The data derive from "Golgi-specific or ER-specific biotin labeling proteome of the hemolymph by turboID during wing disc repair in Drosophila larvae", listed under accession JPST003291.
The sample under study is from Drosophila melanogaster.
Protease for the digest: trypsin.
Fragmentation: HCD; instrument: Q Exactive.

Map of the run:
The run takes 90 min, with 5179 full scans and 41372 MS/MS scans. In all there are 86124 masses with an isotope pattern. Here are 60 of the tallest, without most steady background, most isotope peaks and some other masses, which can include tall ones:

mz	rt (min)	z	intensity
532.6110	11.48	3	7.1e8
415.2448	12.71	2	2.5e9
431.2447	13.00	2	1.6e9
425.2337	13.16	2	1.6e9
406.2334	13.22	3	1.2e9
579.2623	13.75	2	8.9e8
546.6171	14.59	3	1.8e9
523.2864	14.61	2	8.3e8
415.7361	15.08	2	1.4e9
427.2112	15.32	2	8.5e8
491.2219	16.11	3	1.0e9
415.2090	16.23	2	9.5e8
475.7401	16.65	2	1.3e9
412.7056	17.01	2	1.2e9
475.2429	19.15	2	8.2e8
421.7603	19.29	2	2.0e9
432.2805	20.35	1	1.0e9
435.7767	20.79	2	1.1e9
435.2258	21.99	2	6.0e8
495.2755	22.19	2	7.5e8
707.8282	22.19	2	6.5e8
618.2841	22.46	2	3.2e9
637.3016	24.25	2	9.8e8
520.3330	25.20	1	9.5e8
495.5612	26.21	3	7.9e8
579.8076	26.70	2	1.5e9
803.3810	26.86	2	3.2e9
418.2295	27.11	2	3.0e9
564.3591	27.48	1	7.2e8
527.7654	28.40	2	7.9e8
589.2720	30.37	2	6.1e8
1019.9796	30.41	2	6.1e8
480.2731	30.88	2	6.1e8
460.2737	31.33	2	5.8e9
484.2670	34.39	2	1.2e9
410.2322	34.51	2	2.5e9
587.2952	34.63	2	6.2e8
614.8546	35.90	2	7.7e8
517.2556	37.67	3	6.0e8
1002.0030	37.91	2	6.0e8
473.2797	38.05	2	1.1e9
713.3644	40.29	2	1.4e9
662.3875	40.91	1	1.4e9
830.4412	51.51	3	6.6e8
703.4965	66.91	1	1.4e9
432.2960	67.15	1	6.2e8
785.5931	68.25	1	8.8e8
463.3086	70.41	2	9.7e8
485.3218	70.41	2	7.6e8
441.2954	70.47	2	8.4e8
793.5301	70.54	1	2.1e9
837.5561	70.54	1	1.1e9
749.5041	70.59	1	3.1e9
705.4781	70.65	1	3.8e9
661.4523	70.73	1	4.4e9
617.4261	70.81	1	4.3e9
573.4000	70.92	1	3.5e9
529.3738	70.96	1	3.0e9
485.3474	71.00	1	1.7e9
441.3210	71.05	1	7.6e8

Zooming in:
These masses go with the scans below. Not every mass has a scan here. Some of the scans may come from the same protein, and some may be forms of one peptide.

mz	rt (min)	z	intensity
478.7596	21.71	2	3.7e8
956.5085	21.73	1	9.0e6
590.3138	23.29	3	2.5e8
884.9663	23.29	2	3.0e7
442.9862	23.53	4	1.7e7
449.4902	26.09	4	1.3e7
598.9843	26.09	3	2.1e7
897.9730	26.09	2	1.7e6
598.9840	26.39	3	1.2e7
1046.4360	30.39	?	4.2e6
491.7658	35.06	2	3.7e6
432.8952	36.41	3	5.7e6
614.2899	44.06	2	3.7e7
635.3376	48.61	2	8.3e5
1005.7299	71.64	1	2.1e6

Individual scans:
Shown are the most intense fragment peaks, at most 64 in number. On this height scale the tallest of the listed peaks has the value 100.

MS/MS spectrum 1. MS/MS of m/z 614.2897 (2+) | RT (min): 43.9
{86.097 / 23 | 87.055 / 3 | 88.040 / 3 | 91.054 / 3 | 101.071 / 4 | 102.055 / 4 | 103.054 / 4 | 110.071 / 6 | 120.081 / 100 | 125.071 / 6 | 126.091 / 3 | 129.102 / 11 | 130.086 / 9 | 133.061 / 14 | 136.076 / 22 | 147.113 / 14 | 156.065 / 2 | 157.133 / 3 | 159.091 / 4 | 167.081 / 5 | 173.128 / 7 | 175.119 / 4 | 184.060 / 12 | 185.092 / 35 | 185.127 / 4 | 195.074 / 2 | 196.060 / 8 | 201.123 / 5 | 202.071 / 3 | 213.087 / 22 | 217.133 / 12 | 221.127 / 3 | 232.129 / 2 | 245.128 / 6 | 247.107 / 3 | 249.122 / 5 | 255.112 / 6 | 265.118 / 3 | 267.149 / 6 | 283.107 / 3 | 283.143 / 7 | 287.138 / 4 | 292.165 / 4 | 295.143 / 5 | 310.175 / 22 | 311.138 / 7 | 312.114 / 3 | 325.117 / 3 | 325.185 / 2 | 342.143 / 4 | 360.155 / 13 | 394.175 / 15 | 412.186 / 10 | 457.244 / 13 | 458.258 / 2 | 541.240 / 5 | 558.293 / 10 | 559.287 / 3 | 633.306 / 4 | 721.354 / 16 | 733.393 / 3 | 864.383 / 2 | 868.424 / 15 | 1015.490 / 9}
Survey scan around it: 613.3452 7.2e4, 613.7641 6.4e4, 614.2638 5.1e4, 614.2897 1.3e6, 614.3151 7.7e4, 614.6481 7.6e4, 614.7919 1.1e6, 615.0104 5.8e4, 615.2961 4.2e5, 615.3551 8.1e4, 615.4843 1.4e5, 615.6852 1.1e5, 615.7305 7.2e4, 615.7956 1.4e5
Leading candidate: DPFFYTFYK (confidence 0.99)
Protein: Larval serum protein 1 gamma chain (Lsp1gamma, P11997)
Peak annotations: 88.040 a1, 120.081 Imm-F, 129.102 y1-H2O, 130.086 y1-NH3, 136.076 Imm-Y, 147.113 y1, 185.092 a2, 195.074 b2-H2O, 213.087 b2, 217.133 int PF-CO, 221.127 int TF-CO, 245.128 int PF, 247.107 int YT-H2O, 249.122 int TF, 265.118 int YT, 267.149 int FF-CO, 283.143 int FY-CO, 292.165 y2-H2O, 295.143 int FF, 310.175 y2, 311.138 int FY, 342.143 b3-H2O, 360.155 b3, 394.175 int FYT-H2O, 412.186 int FYT, 457.244 y3, 558.293 y4, 721.354 y5, 868.424 y6, 1015.490 y7

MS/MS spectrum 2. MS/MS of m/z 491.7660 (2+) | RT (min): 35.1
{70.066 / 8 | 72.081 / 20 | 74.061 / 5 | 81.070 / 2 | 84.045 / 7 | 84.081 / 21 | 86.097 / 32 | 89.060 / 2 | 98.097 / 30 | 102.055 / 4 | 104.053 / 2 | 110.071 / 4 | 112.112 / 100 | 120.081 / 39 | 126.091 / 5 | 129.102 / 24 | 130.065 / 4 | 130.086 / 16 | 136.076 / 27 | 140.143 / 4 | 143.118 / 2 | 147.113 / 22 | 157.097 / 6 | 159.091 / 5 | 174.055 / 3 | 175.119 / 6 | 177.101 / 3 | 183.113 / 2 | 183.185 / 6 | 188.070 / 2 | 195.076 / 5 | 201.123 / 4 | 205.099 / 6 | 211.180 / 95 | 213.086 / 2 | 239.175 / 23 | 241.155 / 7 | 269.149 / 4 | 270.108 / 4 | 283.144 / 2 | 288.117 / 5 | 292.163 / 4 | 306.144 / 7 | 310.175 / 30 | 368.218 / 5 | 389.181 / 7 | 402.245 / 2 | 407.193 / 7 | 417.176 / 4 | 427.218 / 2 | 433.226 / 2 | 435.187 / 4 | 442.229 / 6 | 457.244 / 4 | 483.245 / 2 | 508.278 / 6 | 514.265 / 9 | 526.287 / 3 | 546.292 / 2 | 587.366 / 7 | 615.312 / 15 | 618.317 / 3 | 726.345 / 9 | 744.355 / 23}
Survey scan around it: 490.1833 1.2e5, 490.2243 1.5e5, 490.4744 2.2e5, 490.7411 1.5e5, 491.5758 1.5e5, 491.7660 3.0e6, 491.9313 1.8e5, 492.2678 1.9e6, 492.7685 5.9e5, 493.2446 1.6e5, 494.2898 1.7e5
Leading candidate: [+26.0157]-VLETGFYK (confidence 0.90)
Protein: Larval serum protein 1 gamma chain (Lsp1gamma, P11997)
Peak annotations: 72.081 Imm-V, 74.061 Imm-T, 84.045 Imm-E-H2O, 84.081 Imm-K-NH3, 86.097 Imm-L/I, 98.097 a1, 102.055 Imm-E, 120.081 Imm-F, 126.091 b1, 129.102 y1-H2O, 130.086 y1-NH3, 136.076 Imm-Y, 147.113 y1, 211.180 a2, 239.175 b2, 270.108 int ETG-H2O, 288.117 int ETG, 292.163 y2-H2O, 306.144 int TGF, 310.175 y2, 368.218 b3, 435.187 int ETGF, 457.244 y3, 508.278 b5-H2O, 514.265 y4, 526.287 b5, 615.312 y5, 726.345 y6-H2O, 744.355 y6

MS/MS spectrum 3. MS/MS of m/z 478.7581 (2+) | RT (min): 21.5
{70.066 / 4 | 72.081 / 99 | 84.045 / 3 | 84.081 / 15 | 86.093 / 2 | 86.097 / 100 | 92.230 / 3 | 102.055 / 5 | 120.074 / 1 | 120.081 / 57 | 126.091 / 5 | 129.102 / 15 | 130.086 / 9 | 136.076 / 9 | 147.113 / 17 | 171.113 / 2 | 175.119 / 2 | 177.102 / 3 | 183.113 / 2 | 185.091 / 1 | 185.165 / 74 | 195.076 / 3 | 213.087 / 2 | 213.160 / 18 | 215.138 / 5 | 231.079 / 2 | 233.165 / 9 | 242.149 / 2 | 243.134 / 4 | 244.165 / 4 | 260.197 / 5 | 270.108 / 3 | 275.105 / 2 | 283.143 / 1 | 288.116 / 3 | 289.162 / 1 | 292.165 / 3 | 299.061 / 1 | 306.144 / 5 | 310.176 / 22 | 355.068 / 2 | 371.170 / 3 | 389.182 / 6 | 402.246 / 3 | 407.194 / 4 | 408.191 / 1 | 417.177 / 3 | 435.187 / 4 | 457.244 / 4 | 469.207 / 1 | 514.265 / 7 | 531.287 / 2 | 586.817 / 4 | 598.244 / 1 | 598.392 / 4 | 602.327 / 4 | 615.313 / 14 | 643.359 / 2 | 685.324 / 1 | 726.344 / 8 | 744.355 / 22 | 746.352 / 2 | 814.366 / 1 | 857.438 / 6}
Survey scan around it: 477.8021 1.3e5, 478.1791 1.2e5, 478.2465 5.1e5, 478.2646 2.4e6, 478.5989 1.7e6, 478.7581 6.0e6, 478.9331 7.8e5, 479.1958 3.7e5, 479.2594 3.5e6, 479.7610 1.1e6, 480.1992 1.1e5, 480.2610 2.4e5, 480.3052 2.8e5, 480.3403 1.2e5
Relative to scan 2, this peptide measures about 26.02 Da lighter. The peaks in common include that scan's y1, y2, y3, y4, y5 and y6. Shifted by that mass: scan 2's b2 to 213.160.
Leading candidate: VLETGFYK (confidence 0.99)
Protein: Larval serum protein 1 gamma chain (Lsp1gamma, P11997)
Peak annotations: 72.081 Imm-V, 84.045 Imm-E-H2O, 84.081 Imm-K-NH3, 86.097 Imm-L/I, 102.055 Imm-E, 120.081 Imm-F, 129.102 y1-H2O, 130.086 y1-NH3, 136.076 Imm-Y, 147.113 y1, 185.165 a2, 213.160 b2, 215.138 int LE-CO, 243.134 int LE, 270.108 int ETG-H2O, 288.116 int ETG, 292.165 y2-H2O, 306.144 int TGF, 310.176 y2, 435.187 int ETGF, 457.244 y3, 469.207 int TGFY, 514.265 y4, 615.313 y5, 726.344 y6-H2O, 744.355 y6, 857.438 y7

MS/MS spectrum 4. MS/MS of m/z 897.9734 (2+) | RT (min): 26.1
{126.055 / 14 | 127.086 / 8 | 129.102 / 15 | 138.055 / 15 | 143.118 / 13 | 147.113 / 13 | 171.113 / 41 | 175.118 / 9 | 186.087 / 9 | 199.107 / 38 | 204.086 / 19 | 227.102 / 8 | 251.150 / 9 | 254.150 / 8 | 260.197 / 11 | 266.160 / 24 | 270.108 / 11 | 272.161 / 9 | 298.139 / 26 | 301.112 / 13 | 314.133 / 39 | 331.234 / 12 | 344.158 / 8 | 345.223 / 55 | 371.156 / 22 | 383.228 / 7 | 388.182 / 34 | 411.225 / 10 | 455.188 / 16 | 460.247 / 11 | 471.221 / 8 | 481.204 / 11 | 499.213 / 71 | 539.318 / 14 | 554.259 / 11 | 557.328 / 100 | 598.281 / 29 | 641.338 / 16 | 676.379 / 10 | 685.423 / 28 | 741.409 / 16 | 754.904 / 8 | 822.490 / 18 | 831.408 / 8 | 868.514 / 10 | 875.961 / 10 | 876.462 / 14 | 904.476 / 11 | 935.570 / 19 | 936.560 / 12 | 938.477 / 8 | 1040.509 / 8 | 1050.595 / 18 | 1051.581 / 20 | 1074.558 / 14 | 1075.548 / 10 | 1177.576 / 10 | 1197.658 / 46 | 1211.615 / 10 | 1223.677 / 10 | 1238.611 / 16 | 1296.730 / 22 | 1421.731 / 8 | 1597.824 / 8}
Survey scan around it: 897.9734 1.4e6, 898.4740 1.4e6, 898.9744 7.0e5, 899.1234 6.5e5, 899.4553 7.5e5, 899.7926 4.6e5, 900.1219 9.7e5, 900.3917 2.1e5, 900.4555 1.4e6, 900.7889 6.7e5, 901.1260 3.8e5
Leading candidate: [+26.0157]-TADGQVFDLHKPEAIK (confidence 0.85)
Protein: Larval serum protein 1 gamma chain (Lsp1gamma, P11997)
Peak annotations: 129.102 y1-H2O, 147.113 y1, 171.113 a2, 186.087 int GQ, 199.107 b2, 227.102 int PE, 251.150 int LH, 260.197 y2, 266.160 int HK, 298.139 int PEA, 301.112 int DGQ, 314.133 b3, 331.234 y3, 371.156 b4, 411.225 int PEAI, 471.221 a5, 481.204 b5-H2O, 499.213 b5, 539.318 y5-H2O, 557.328 y5, 598.281 b6, 685.423 y6, 741.409 y13++, 822.490 y7, 935.570 y8, 1050.595 y9, 1197.658 y10, 1238.611 b11, 1296.730 y11

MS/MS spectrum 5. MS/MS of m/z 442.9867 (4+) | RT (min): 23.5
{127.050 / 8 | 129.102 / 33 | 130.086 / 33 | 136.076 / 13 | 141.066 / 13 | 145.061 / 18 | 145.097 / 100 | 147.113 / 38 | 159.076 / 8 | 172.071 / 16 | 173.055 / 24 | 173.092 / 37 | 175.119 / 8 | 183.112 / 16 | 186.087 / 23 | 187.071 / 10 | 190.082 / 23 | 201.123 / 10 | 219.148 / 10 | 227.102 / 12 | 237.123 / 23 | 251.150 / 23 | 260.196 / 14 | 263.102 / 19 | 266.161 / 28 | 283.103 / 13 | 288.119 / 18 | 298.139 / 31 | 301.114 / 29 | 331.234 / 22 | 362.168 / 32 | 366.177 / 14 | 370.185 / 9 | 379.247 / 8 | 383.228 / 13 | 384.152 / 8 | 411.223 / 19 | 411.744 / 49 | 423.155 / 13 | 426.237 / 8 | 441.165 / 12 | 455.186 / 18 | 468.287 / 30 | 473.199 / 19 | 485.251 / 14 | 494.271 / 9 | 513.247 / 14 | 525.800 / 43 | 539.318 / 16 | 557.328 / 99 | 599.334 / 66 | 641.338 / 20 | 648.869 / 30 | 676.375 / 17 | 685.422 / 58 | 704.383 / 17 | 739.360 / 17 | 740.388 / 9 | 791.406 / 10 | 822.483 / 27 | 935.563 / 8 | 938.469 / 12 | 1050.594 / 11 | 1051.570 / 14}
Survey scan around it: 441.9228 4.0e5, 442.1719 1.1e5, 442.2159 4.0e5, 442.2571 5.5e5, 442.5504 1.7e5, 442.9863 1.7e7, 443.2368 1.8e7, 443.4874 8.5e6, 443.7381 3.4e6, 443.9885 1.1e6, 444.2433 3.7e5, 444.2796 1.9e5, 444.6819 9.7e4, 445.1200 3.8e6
Against scan 4, this peptide measures about 26.01 Da lighter. Recurring here: scan 4's y1, y2, y3, y5, y6, y7, y8 and y9. Shifted by that mass: that scan's b2 to 173.092, b3 to 288.119, b5 to 473.199.
Leading candidate: TADGQVFDLHKPEAIK (confidence 0.99)
Protein: Larval serum protein 1 gamma chain (Lsp1gamma, P11997)
Peak annotations: 129.102 y1-H2O, 130.086 y1-NH3, 145.061 int DG-CO, 145.097 a2, 147.113 y1, 159.076 int AD-CO, 173.055 int DG, 173.092 b2, 186.087 int GQ, 187.071 int AD, 227.102 int PE, 251.150 int LH, 260.196 y2, 263.102 int FD, 266.161 int HK, 288.119 b3, 298.139 int PEA, 301.114 int DGQ, 331.234 y3, 362.168 int VFD, 366.177 int DLH, 379.247 int LHK, 411.223 int PEAI, 411.744 y7++, 426.237 int KPEA, 455.186 b5-H2O, 468.287 y8++, 473.199 b5, 494.271 int DLHK, 513.247 int FDLH, 525.800 y9++, 539.318 y5-H2O, 557.328 y5, 599.334 y10++, 648.869 y11++, 685.422 y6, 704.383 y12-NH3++, 822.483 y7, 935.563 y8, 1050.594 y9

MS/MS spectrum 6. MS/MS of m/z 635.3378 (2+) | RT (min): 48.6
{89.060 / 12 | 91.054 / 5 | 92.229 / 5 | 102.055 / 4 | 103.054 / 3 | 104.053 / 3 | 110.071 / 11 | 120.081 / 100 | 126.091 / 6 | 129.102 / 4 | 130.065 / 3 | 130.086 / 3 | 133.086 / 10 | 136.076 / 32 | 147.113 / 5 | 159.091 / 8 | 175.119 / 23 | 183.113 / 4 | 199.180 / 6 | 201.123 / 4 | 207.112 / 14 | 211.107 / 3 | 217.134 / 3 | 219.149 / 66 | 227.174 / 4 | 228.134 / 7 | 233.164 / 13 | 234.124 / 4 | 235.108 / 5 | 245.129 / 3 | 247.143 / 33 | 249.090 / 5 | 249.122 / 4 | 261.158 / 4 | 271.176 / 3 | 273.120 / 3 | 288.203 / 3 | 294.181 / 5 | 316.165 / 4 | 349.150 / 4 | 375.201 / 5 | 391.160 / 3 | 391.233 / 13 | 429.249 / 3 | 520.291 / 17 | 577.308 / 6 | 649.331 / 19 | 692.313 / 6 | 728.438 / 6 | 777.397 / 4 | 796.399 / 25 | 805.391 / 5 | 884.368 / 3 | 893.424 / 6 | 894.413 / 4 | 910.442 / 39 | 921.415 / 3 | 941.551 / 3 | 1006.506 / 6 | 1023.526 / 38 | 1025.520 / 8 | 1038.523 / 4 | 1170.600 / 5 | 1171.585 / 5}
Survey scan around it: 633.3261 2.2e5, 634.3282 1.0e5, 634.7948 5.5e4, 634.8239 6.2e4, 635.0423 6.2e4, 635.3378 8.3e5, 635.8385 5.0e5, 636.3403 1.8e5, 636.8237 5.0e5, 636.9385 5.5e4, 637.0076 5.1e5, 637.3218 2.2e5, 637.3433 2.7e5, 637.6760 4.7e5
Leading candidate: VFLNFETMLR (confidence 0.99)
Protein: Larval serum protein 1 gamma chain (Lsp1gamma, P11997)
Peak annotations: 102.055 Imm-E, 104.053 Imm-M, 120.081 Imm-F, 175.119 y1, 219.149 a2, 228.134 int LN, 233.164 int FL-CO, 245.129 int ML, 247.143 b2, 261.158 int FL, 271.176 y2-NH3, 288.203 y2, 316.165 y5-H2O++, 375.201 int FLN, 391.160 int NFE, 520.291 y4, 649.331 y5, 796.399 y6, 893.424 y7-NH3, 910.442 y7, 1006.506 y8-NH3, 1023.526 y8, 1170.600 y9

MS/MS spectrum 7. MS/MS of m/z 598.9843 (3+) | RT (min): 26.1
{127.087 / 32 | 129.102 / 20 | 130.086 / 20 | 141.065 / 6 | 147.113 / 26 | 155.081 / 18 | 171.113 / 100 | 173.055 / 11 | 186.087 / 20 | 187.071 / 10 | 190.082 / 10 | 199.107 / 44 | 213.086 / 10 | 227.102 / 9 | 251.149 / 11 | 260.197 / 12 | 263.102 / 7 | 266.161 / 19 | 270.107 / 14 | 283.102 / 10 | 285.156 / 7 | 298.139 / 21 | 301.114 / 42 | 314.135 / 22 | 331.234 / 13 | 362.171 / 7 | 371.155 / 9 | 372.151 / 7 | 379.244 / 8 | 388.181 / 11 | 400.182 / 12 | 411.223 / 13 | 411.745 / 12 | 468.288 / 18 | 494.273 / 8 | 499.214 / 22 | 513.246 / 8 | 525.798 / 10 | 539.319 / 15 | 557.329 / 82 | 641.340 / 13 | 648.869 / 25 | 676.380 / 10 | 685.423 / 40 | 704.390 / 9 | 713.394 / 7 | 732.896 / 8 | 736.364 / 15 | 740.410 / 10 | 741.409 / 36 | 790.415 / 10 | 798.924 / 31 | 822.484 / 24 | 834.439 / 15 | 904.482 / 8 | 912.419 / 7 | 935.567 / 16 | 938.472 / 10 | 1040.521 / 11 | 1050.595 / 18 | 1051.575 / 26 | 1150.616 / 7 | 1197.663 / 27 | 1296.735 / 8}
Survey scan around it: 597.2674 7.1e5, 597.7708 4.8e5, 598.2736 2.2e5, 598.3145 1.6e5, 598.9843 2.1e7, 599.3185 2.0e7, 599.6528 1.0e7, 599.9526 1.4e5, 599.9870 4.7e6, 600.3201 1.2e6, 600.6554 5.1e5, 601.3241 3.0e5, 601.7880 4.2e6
Same neutral mass as scan 4, at another charge and at about the same time. Shared peaks include that scan's y5, y6, y7, y8, y9, y10, y11 and y13++.
Leading candidate: [+26.0157]-TADGQVFDLHKPEAIK (confidence 0.85)
Protein: Larval serum protein 1 gamma chain (Lsp1gamma, P11997)
Peak annotations: 129.102 y1-H2O, 130.086 y1-NH3, 147.113 y1, 171.113 a2, 173.055 int DG, 186.087 int GQ, 187.071 int AD, 199.107 b2, 227.102 int PE, 251.149 int LH, 260.197 y2, 263.102 int FD, 266.161 int HK, 285.156 int GQV, 298.139 int PEA, 301.114 int DGQ, 314.135 b3, 331.234 y3, 362.171 int VFD, 371.155 b4, 372.151 int ADGQ, 379.244 int LHK, 400.182 int DGQV, 411.223 int PEAI, 411.745 y7++, 468.288 y8++, 494.273 int DLHK, 499.214 b5, 513.246 int FDLH, 525.798 y9++, 539.319 y5-H2O, 557.329 y5, 648.869 y11++, 685.423 y6, 704.390 y12-NH3++, 732.896 y13-NH3++, 741.409 y13++, 790.415 y14-NH3++, 798.924 y14++, 822.484 y7, 834.439 y15++, 935.567 y8, 1050.595 y9, 1197.663 y10, 1296.735 y11

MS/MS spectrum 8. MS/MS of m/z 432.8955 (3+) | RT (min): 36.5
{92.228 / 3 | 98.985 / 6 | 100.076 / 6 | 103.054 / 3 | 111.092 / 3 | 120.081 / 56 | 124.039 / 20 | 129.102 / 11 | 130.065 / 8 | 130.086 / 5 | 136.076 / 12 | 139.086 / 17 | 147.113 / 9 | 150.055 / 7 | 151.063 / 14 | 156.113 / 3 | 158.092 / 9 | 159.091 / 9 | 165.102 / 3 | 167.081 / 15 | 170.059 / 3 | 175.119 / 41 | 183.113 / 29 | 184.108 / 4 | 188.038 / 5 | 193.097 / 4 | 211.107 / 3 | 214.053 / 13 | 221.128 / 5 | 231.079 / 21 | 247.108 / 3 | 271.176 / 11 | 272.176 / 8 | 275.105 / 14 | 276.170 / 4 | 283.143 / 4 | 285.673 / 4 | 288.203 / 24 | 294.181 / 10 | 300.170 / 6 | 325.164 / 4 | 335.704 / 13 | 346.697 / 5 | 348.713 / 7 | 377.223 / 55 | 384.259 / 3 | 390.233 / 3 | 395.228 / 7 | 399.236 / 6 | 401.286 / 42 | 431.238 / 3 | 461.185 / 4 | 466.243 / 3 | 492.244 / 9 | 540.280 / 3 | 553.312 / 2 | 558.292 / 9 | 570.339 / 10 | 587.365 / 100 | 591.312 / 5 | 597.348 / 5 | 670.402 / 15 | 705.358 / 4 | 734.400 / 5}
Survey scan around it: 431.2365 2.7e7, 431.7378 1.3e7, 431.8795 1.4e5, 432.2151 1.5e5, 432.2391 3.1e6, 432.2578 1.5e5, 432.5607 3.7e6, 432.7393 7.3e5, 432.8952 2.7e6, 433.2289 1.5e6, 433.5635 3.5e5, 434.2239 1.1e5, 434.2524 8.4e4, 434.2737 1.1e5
Leading candidate: KFTDVFYTFK isolated at M+1 (confidence 0.99)
Protein: Larval serum protein 1 gamma chain (Lsp1gamma, P11997)
Peak annotations: 120.081 Imm-F, 129.102 y1-H2O, 130.086 y1-NH3, 136.076 Imm-Y, 147.113 y1, 276.170 b2, 294.181 y2, 395.228 y3, 492.244 b4, 540.280 y4-H2O, 558.292 y4, 591.312 b5, 705.358 y5

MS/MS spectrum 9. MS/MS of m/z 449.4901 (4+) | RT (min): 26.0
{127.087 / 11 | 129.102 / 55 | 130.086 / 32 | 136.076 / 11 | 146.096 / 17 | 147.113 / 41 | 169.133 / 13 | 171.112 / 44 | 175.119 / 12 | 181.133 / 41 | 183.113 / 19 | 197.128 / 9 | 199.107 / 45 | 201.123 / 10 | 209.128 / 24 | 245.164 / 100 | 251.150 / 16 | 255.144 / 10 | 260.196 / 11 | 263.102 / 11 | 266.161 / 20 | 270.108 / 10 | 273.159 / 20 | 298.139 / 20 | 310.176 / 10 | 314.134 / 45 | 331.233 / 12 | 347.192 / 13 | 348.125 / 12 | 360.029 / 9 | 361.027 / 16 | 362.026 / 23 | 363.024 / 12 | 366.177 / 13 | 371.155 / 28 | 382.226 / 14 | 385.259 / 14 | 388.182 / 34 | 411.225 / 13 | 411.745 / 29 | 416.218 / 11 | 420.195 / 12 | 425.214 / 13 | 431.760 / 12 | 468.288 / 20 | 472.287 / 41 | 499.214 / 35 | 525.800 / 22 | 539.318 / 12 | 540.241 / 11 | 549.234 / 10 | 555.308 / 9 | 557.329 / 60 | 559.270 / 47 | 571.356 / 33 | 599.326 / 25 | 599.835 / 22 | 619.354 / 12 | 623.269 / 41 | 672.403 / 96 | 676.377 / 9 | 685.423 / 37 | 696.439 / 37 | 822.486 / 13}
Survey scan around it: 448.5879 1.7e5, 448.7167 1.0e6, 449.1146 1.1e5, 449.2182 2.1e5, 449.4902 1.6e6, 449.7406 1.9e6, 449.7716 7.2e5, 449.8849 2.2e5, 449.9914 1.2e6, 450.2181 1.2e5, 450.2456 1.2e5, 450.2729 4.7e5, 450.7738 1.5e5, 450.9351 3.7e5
The same neutral mass as scan 7, at another charge and at about the same time. Recurring here: that scan's y2, y3, y5, y6, y7, y7++, y8++ and y9++.
Leading candidate: [+26.0157]-TADGQVFDLHKPEAIK (confidence 0.85)
Protein: Larval serum protein 1 gamma chain (Lsp1gamma, P11997)
Peak annotations: 129.102 y1-H2O, 130.086 y1-NH3, 147.113 y1, 171.112 a2, 199.107 b2, 260.196 y2, 298.139 int PEA, 314.134 b3, 331.233 y3, 366.177 int DLH, 371.155 b4, 411.225 int PEAI, 411.745 y7++, 468.288 y8++, 499.214 b5, 525.800 y9++, 539.318 y5-H2O, 557.329 y5, 685.423 y6, 822.486 y7

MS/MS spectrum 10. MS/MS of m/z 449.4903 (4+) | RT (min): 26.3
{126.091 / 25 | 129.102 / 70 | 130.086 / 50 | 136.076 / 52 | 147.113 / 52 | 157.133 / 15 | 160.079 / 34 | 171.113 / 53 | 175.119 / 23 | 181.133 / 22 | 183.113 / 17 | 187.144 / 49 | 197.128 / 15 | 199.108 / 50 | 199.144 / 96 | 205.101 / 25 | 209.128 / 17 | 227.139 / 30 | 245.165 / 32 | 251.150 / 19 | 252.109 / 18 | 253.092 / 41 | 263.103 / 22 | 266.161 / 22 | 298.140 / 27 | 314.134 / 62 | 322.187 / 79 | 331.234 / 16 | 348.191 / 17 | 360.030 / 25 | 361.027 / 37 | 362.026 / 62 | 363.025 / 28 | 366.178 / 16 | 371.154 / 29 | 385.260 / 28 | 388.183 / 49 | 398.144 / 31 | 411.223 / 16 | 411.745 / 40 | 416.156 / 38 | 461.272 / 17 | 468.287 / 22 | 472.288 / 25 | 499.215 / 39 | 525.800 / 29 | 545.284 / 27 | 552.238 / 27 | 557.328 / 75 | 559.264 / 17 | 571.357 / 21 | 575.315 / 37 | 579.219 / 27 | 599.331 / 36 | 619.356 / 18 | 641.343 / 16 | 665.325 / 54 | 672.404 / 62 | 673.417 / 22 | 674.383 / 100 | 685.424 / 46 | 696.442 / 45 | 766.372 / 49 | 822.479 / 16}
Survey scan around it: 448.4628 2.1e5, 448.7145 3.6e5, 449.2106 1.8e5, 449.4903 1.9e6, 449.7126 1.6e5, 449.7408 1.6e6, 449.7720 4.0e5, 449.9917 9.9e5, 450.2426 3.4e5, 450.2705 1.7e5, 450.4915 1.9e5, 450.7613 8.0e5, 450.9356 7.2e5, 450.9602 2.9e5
Same neutral mass as scan 4, at another charge and at about the same time. Shared peaks include that scan's b3, b4, b5, y1, y3, y5, y6 and y7.
Leading candidate: [+26.0157]-TADGQVFDLHKPEAIK (confidence 0.85)
Protein: Larval serum protein 1 gamma chain (Lsp1gamma, P11997)
Peak annotations: 129.102 y1-H2O, 130.086 y1-NH3, 147.113 y1, 171.113 a2, 199.108 b2, 298.140 int PEA, 314.134 b3, 331.234 y3, 366.178 int DLH, 371.154 b4, 411.223 int PEAI, 411.745 y7++, 468.287 y8++, 499.215 b5, 525.800 y9++, 557.328 y5, 599.331 y10++, 685.424 y6, 822.479 y7

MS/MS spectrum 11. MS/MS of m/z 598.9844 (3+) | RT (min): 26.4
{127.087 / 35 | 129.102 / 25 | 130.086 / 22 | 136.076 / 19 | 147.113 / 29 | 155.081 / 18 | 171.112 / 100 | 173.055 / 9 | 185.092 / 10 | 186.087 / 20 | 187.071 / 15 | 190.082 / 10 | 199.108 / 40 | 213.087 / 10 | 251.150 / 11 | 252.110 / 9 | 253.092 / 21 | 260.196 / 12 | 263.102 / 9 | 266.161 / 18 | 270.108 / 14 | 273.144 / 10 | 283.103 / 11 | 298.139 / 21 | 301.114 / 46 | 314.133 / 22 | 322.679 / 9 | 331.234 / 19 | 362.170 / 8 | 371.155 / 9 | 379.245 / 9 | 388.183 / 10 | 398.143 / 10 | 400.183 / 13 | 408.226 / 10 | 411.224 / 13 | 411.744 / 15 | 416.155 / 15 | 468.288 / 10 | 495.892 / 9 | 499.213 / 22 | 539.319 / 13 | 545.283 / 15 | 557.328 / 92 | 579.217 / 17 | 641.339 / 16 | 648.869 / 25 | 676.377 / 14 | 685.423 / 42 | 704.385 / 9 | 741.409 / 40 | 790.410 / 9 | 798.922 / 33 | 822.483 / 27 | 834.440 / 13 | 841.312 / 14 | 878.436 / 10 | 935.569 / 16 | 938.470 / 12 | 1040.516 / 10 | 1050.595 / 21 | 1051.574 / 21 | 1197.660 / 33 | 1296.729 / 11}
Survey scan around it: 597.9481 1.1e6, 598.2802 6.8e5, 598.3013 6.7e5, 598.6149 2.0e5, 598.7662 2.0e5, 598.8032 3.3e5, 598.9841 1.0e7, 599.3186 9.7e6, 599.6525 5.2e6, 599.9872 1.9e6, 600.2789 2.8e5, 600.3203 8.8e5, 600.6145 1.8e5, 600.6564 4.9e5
Same neutral mass as scan 9, at another charge and at about the same time. Shared peaks include scan 9's y1, y2, y3, y5, y6, y7, y7++ and y8++.
Leading candidate: [+26.0157]-TADGQVFDLHKPEAIK (confidence 0.85)
Protein: Larval serum protein 1 gamma chain (Lsp1gamma, P11997)
Peak annotations: 129.102 y1-H2O, 130.086 y1-NH3, 147.113 y1, 171.112 a2, 173.055 int DG, 186.087 int GQ, 187.071 int AD, 199.108 b2, 251.150 int LH, 260.196 y2, 263.102 int FD, 266.161 int HK, 298.139 int PEA, 301.114 int DGQ, 314.133 b3, 331.234 y3, 362.170 int VFD, 371.155 b4, 379.245 int LHK, 400.183 int DGQV, 411.224 int PEAI, 411.744 y7++, 468.288 y8++, 499.213 b5, 539.319 y5-H2O, 557.328 y5, 648.869 y11++, 685.423 y6, 704.385 y12-NH3++, 741.409 y13++, 790.410 y14-NH3++, 798.922 y14++, 822.483 y7, 834.440 y15++, 935.569 y8, 1050.595 y9, 1197.660 y10, 1296.729 y11

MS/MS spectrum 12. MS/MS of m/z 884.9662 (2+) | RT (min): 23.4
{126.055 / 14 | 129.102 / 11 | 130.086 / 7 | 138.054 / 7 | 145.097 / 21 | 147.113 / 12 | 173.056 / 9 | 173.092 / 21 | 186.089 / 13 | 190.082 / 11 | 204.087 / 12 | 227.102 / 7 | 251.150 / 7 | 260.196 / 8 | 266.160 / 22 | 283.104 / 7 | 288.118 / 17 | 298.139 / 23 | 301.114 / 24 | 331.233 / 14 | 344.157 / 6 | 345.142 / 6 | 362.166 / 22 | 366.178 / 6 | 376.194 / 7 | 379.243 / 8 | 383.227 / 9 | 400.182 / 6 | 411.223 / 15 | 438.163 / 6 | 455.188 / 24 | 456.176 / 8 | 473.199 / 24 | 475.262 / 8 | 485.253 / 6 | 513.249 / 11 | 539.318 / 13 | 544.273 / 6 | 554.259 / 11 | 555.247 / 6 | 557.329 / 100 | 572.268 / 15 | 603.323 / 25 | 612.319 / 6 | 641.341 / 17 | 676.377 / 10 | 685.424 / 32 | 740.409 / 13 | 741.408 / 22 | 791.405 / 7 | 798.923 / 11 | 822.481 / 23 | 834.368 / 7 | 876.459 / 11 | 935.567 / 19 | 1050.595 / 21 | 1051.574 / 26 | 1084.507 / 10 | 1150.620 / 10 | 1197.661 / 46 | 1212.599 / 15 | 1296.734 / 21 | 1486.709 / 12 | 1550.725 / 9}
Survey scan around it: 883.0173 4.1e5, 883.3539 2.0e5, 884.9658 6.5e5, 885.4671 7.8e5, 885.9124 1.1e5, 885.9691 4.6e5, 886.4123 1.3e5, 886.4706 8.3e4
The same neutral mass as scan 5, at another charge and at about the same time. Recurring here: scan 5's y1, y2, y3, y5, y6, y7, y8 and y9.
Leading candidate: TADGQVFDLHKPEAIK (confidence 0.99)
Protein: Larval serum protein 1 gamma chain (Lsp1gamma, P11997)
Peak annotations: 129.102 y1-H2O, 130.086 y1-NH3, 145.097 a2, 147.113 y1, 173.056 int DG, 173.092 b2, 186.089 int GQ, 227.102 int PE, 251.150 int LH, 260.196 y2, 266.160 int HK, 288.118 b3, 298.139 int PEA, 301.114 int DGQ, 331.233 y3, 345.142 b4, 366.178 int DLH, 379.243 int LHK, 400.182 int DGQV, 411.223 int PEAI, 455.188 b5-H2O, 456.176 b5-NH3, 473.199 b5, 513.249 int FDLH, 539.318 y5-H2O, 544.273 a6, 554.259 b6-H2O, 555.247 b6-NH3, 557.329 y5, 572.268 b6, 685.424 y6, 741.408 y13++, 798.923 y14++, 822.481 y7, 834.368 b8, 876.459 precursor-NH3++, 935.567 y8, 1050.595 y9, 1084.507 b10, 1197.661 y10, 1212.599 b11, 1296.734 y11

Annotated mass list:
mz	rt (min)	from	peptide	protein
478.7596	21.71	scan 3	VLETGFYK	Lsp1gamma
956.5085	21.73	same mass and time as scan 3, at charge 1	VLETGFYK	Lsp1gamma
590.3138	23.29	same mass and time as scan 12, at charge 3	TADGQVFDLHKPEAIK	Lsp1gamma
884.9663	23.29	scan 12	TADGQVFDLHKPEAIK	Lsp1gamma
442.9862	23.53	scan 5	TADGQVFDLHKPEAIK	Lsp1gamma
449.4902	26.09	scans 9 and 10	[+26.0157]-TADGQVFDLHKPEAIK	Lsp1gamma
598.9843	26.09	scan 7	[+26.0157]-TADGQVFDLHKPEAIK	Lsp1gamma
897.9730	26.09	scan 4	[+26.0157]-TADGQVFDLHKPEAIK	Lsp1gamma
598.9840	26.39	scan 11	[+26.0157]-TADGQVFDLHKPEAIK	Lsp1gamma
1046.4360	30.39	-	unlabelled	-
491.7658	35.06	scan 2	[+26.0157]-VLETGFYK	Lsp1gamma
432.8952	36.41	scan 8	KFTDVFYTFK isolated at M+1	Lsp1gamma
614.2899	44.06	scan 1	DPFFYTFYK	Lsp1gamma
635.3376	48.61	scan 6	VFLNFETMLR	Lsp1gamma
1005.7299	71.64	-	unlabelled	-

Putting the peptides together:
- Scans 1, 2, 3, 4, 5, 6, 7, 8, 9, 10, 11 and 12: 5 peptides of Larval serum protein 1 gamma chain (Lsp1gamma, P11997). These scans cover residues 400-423 and 466-494 of its 772 residues.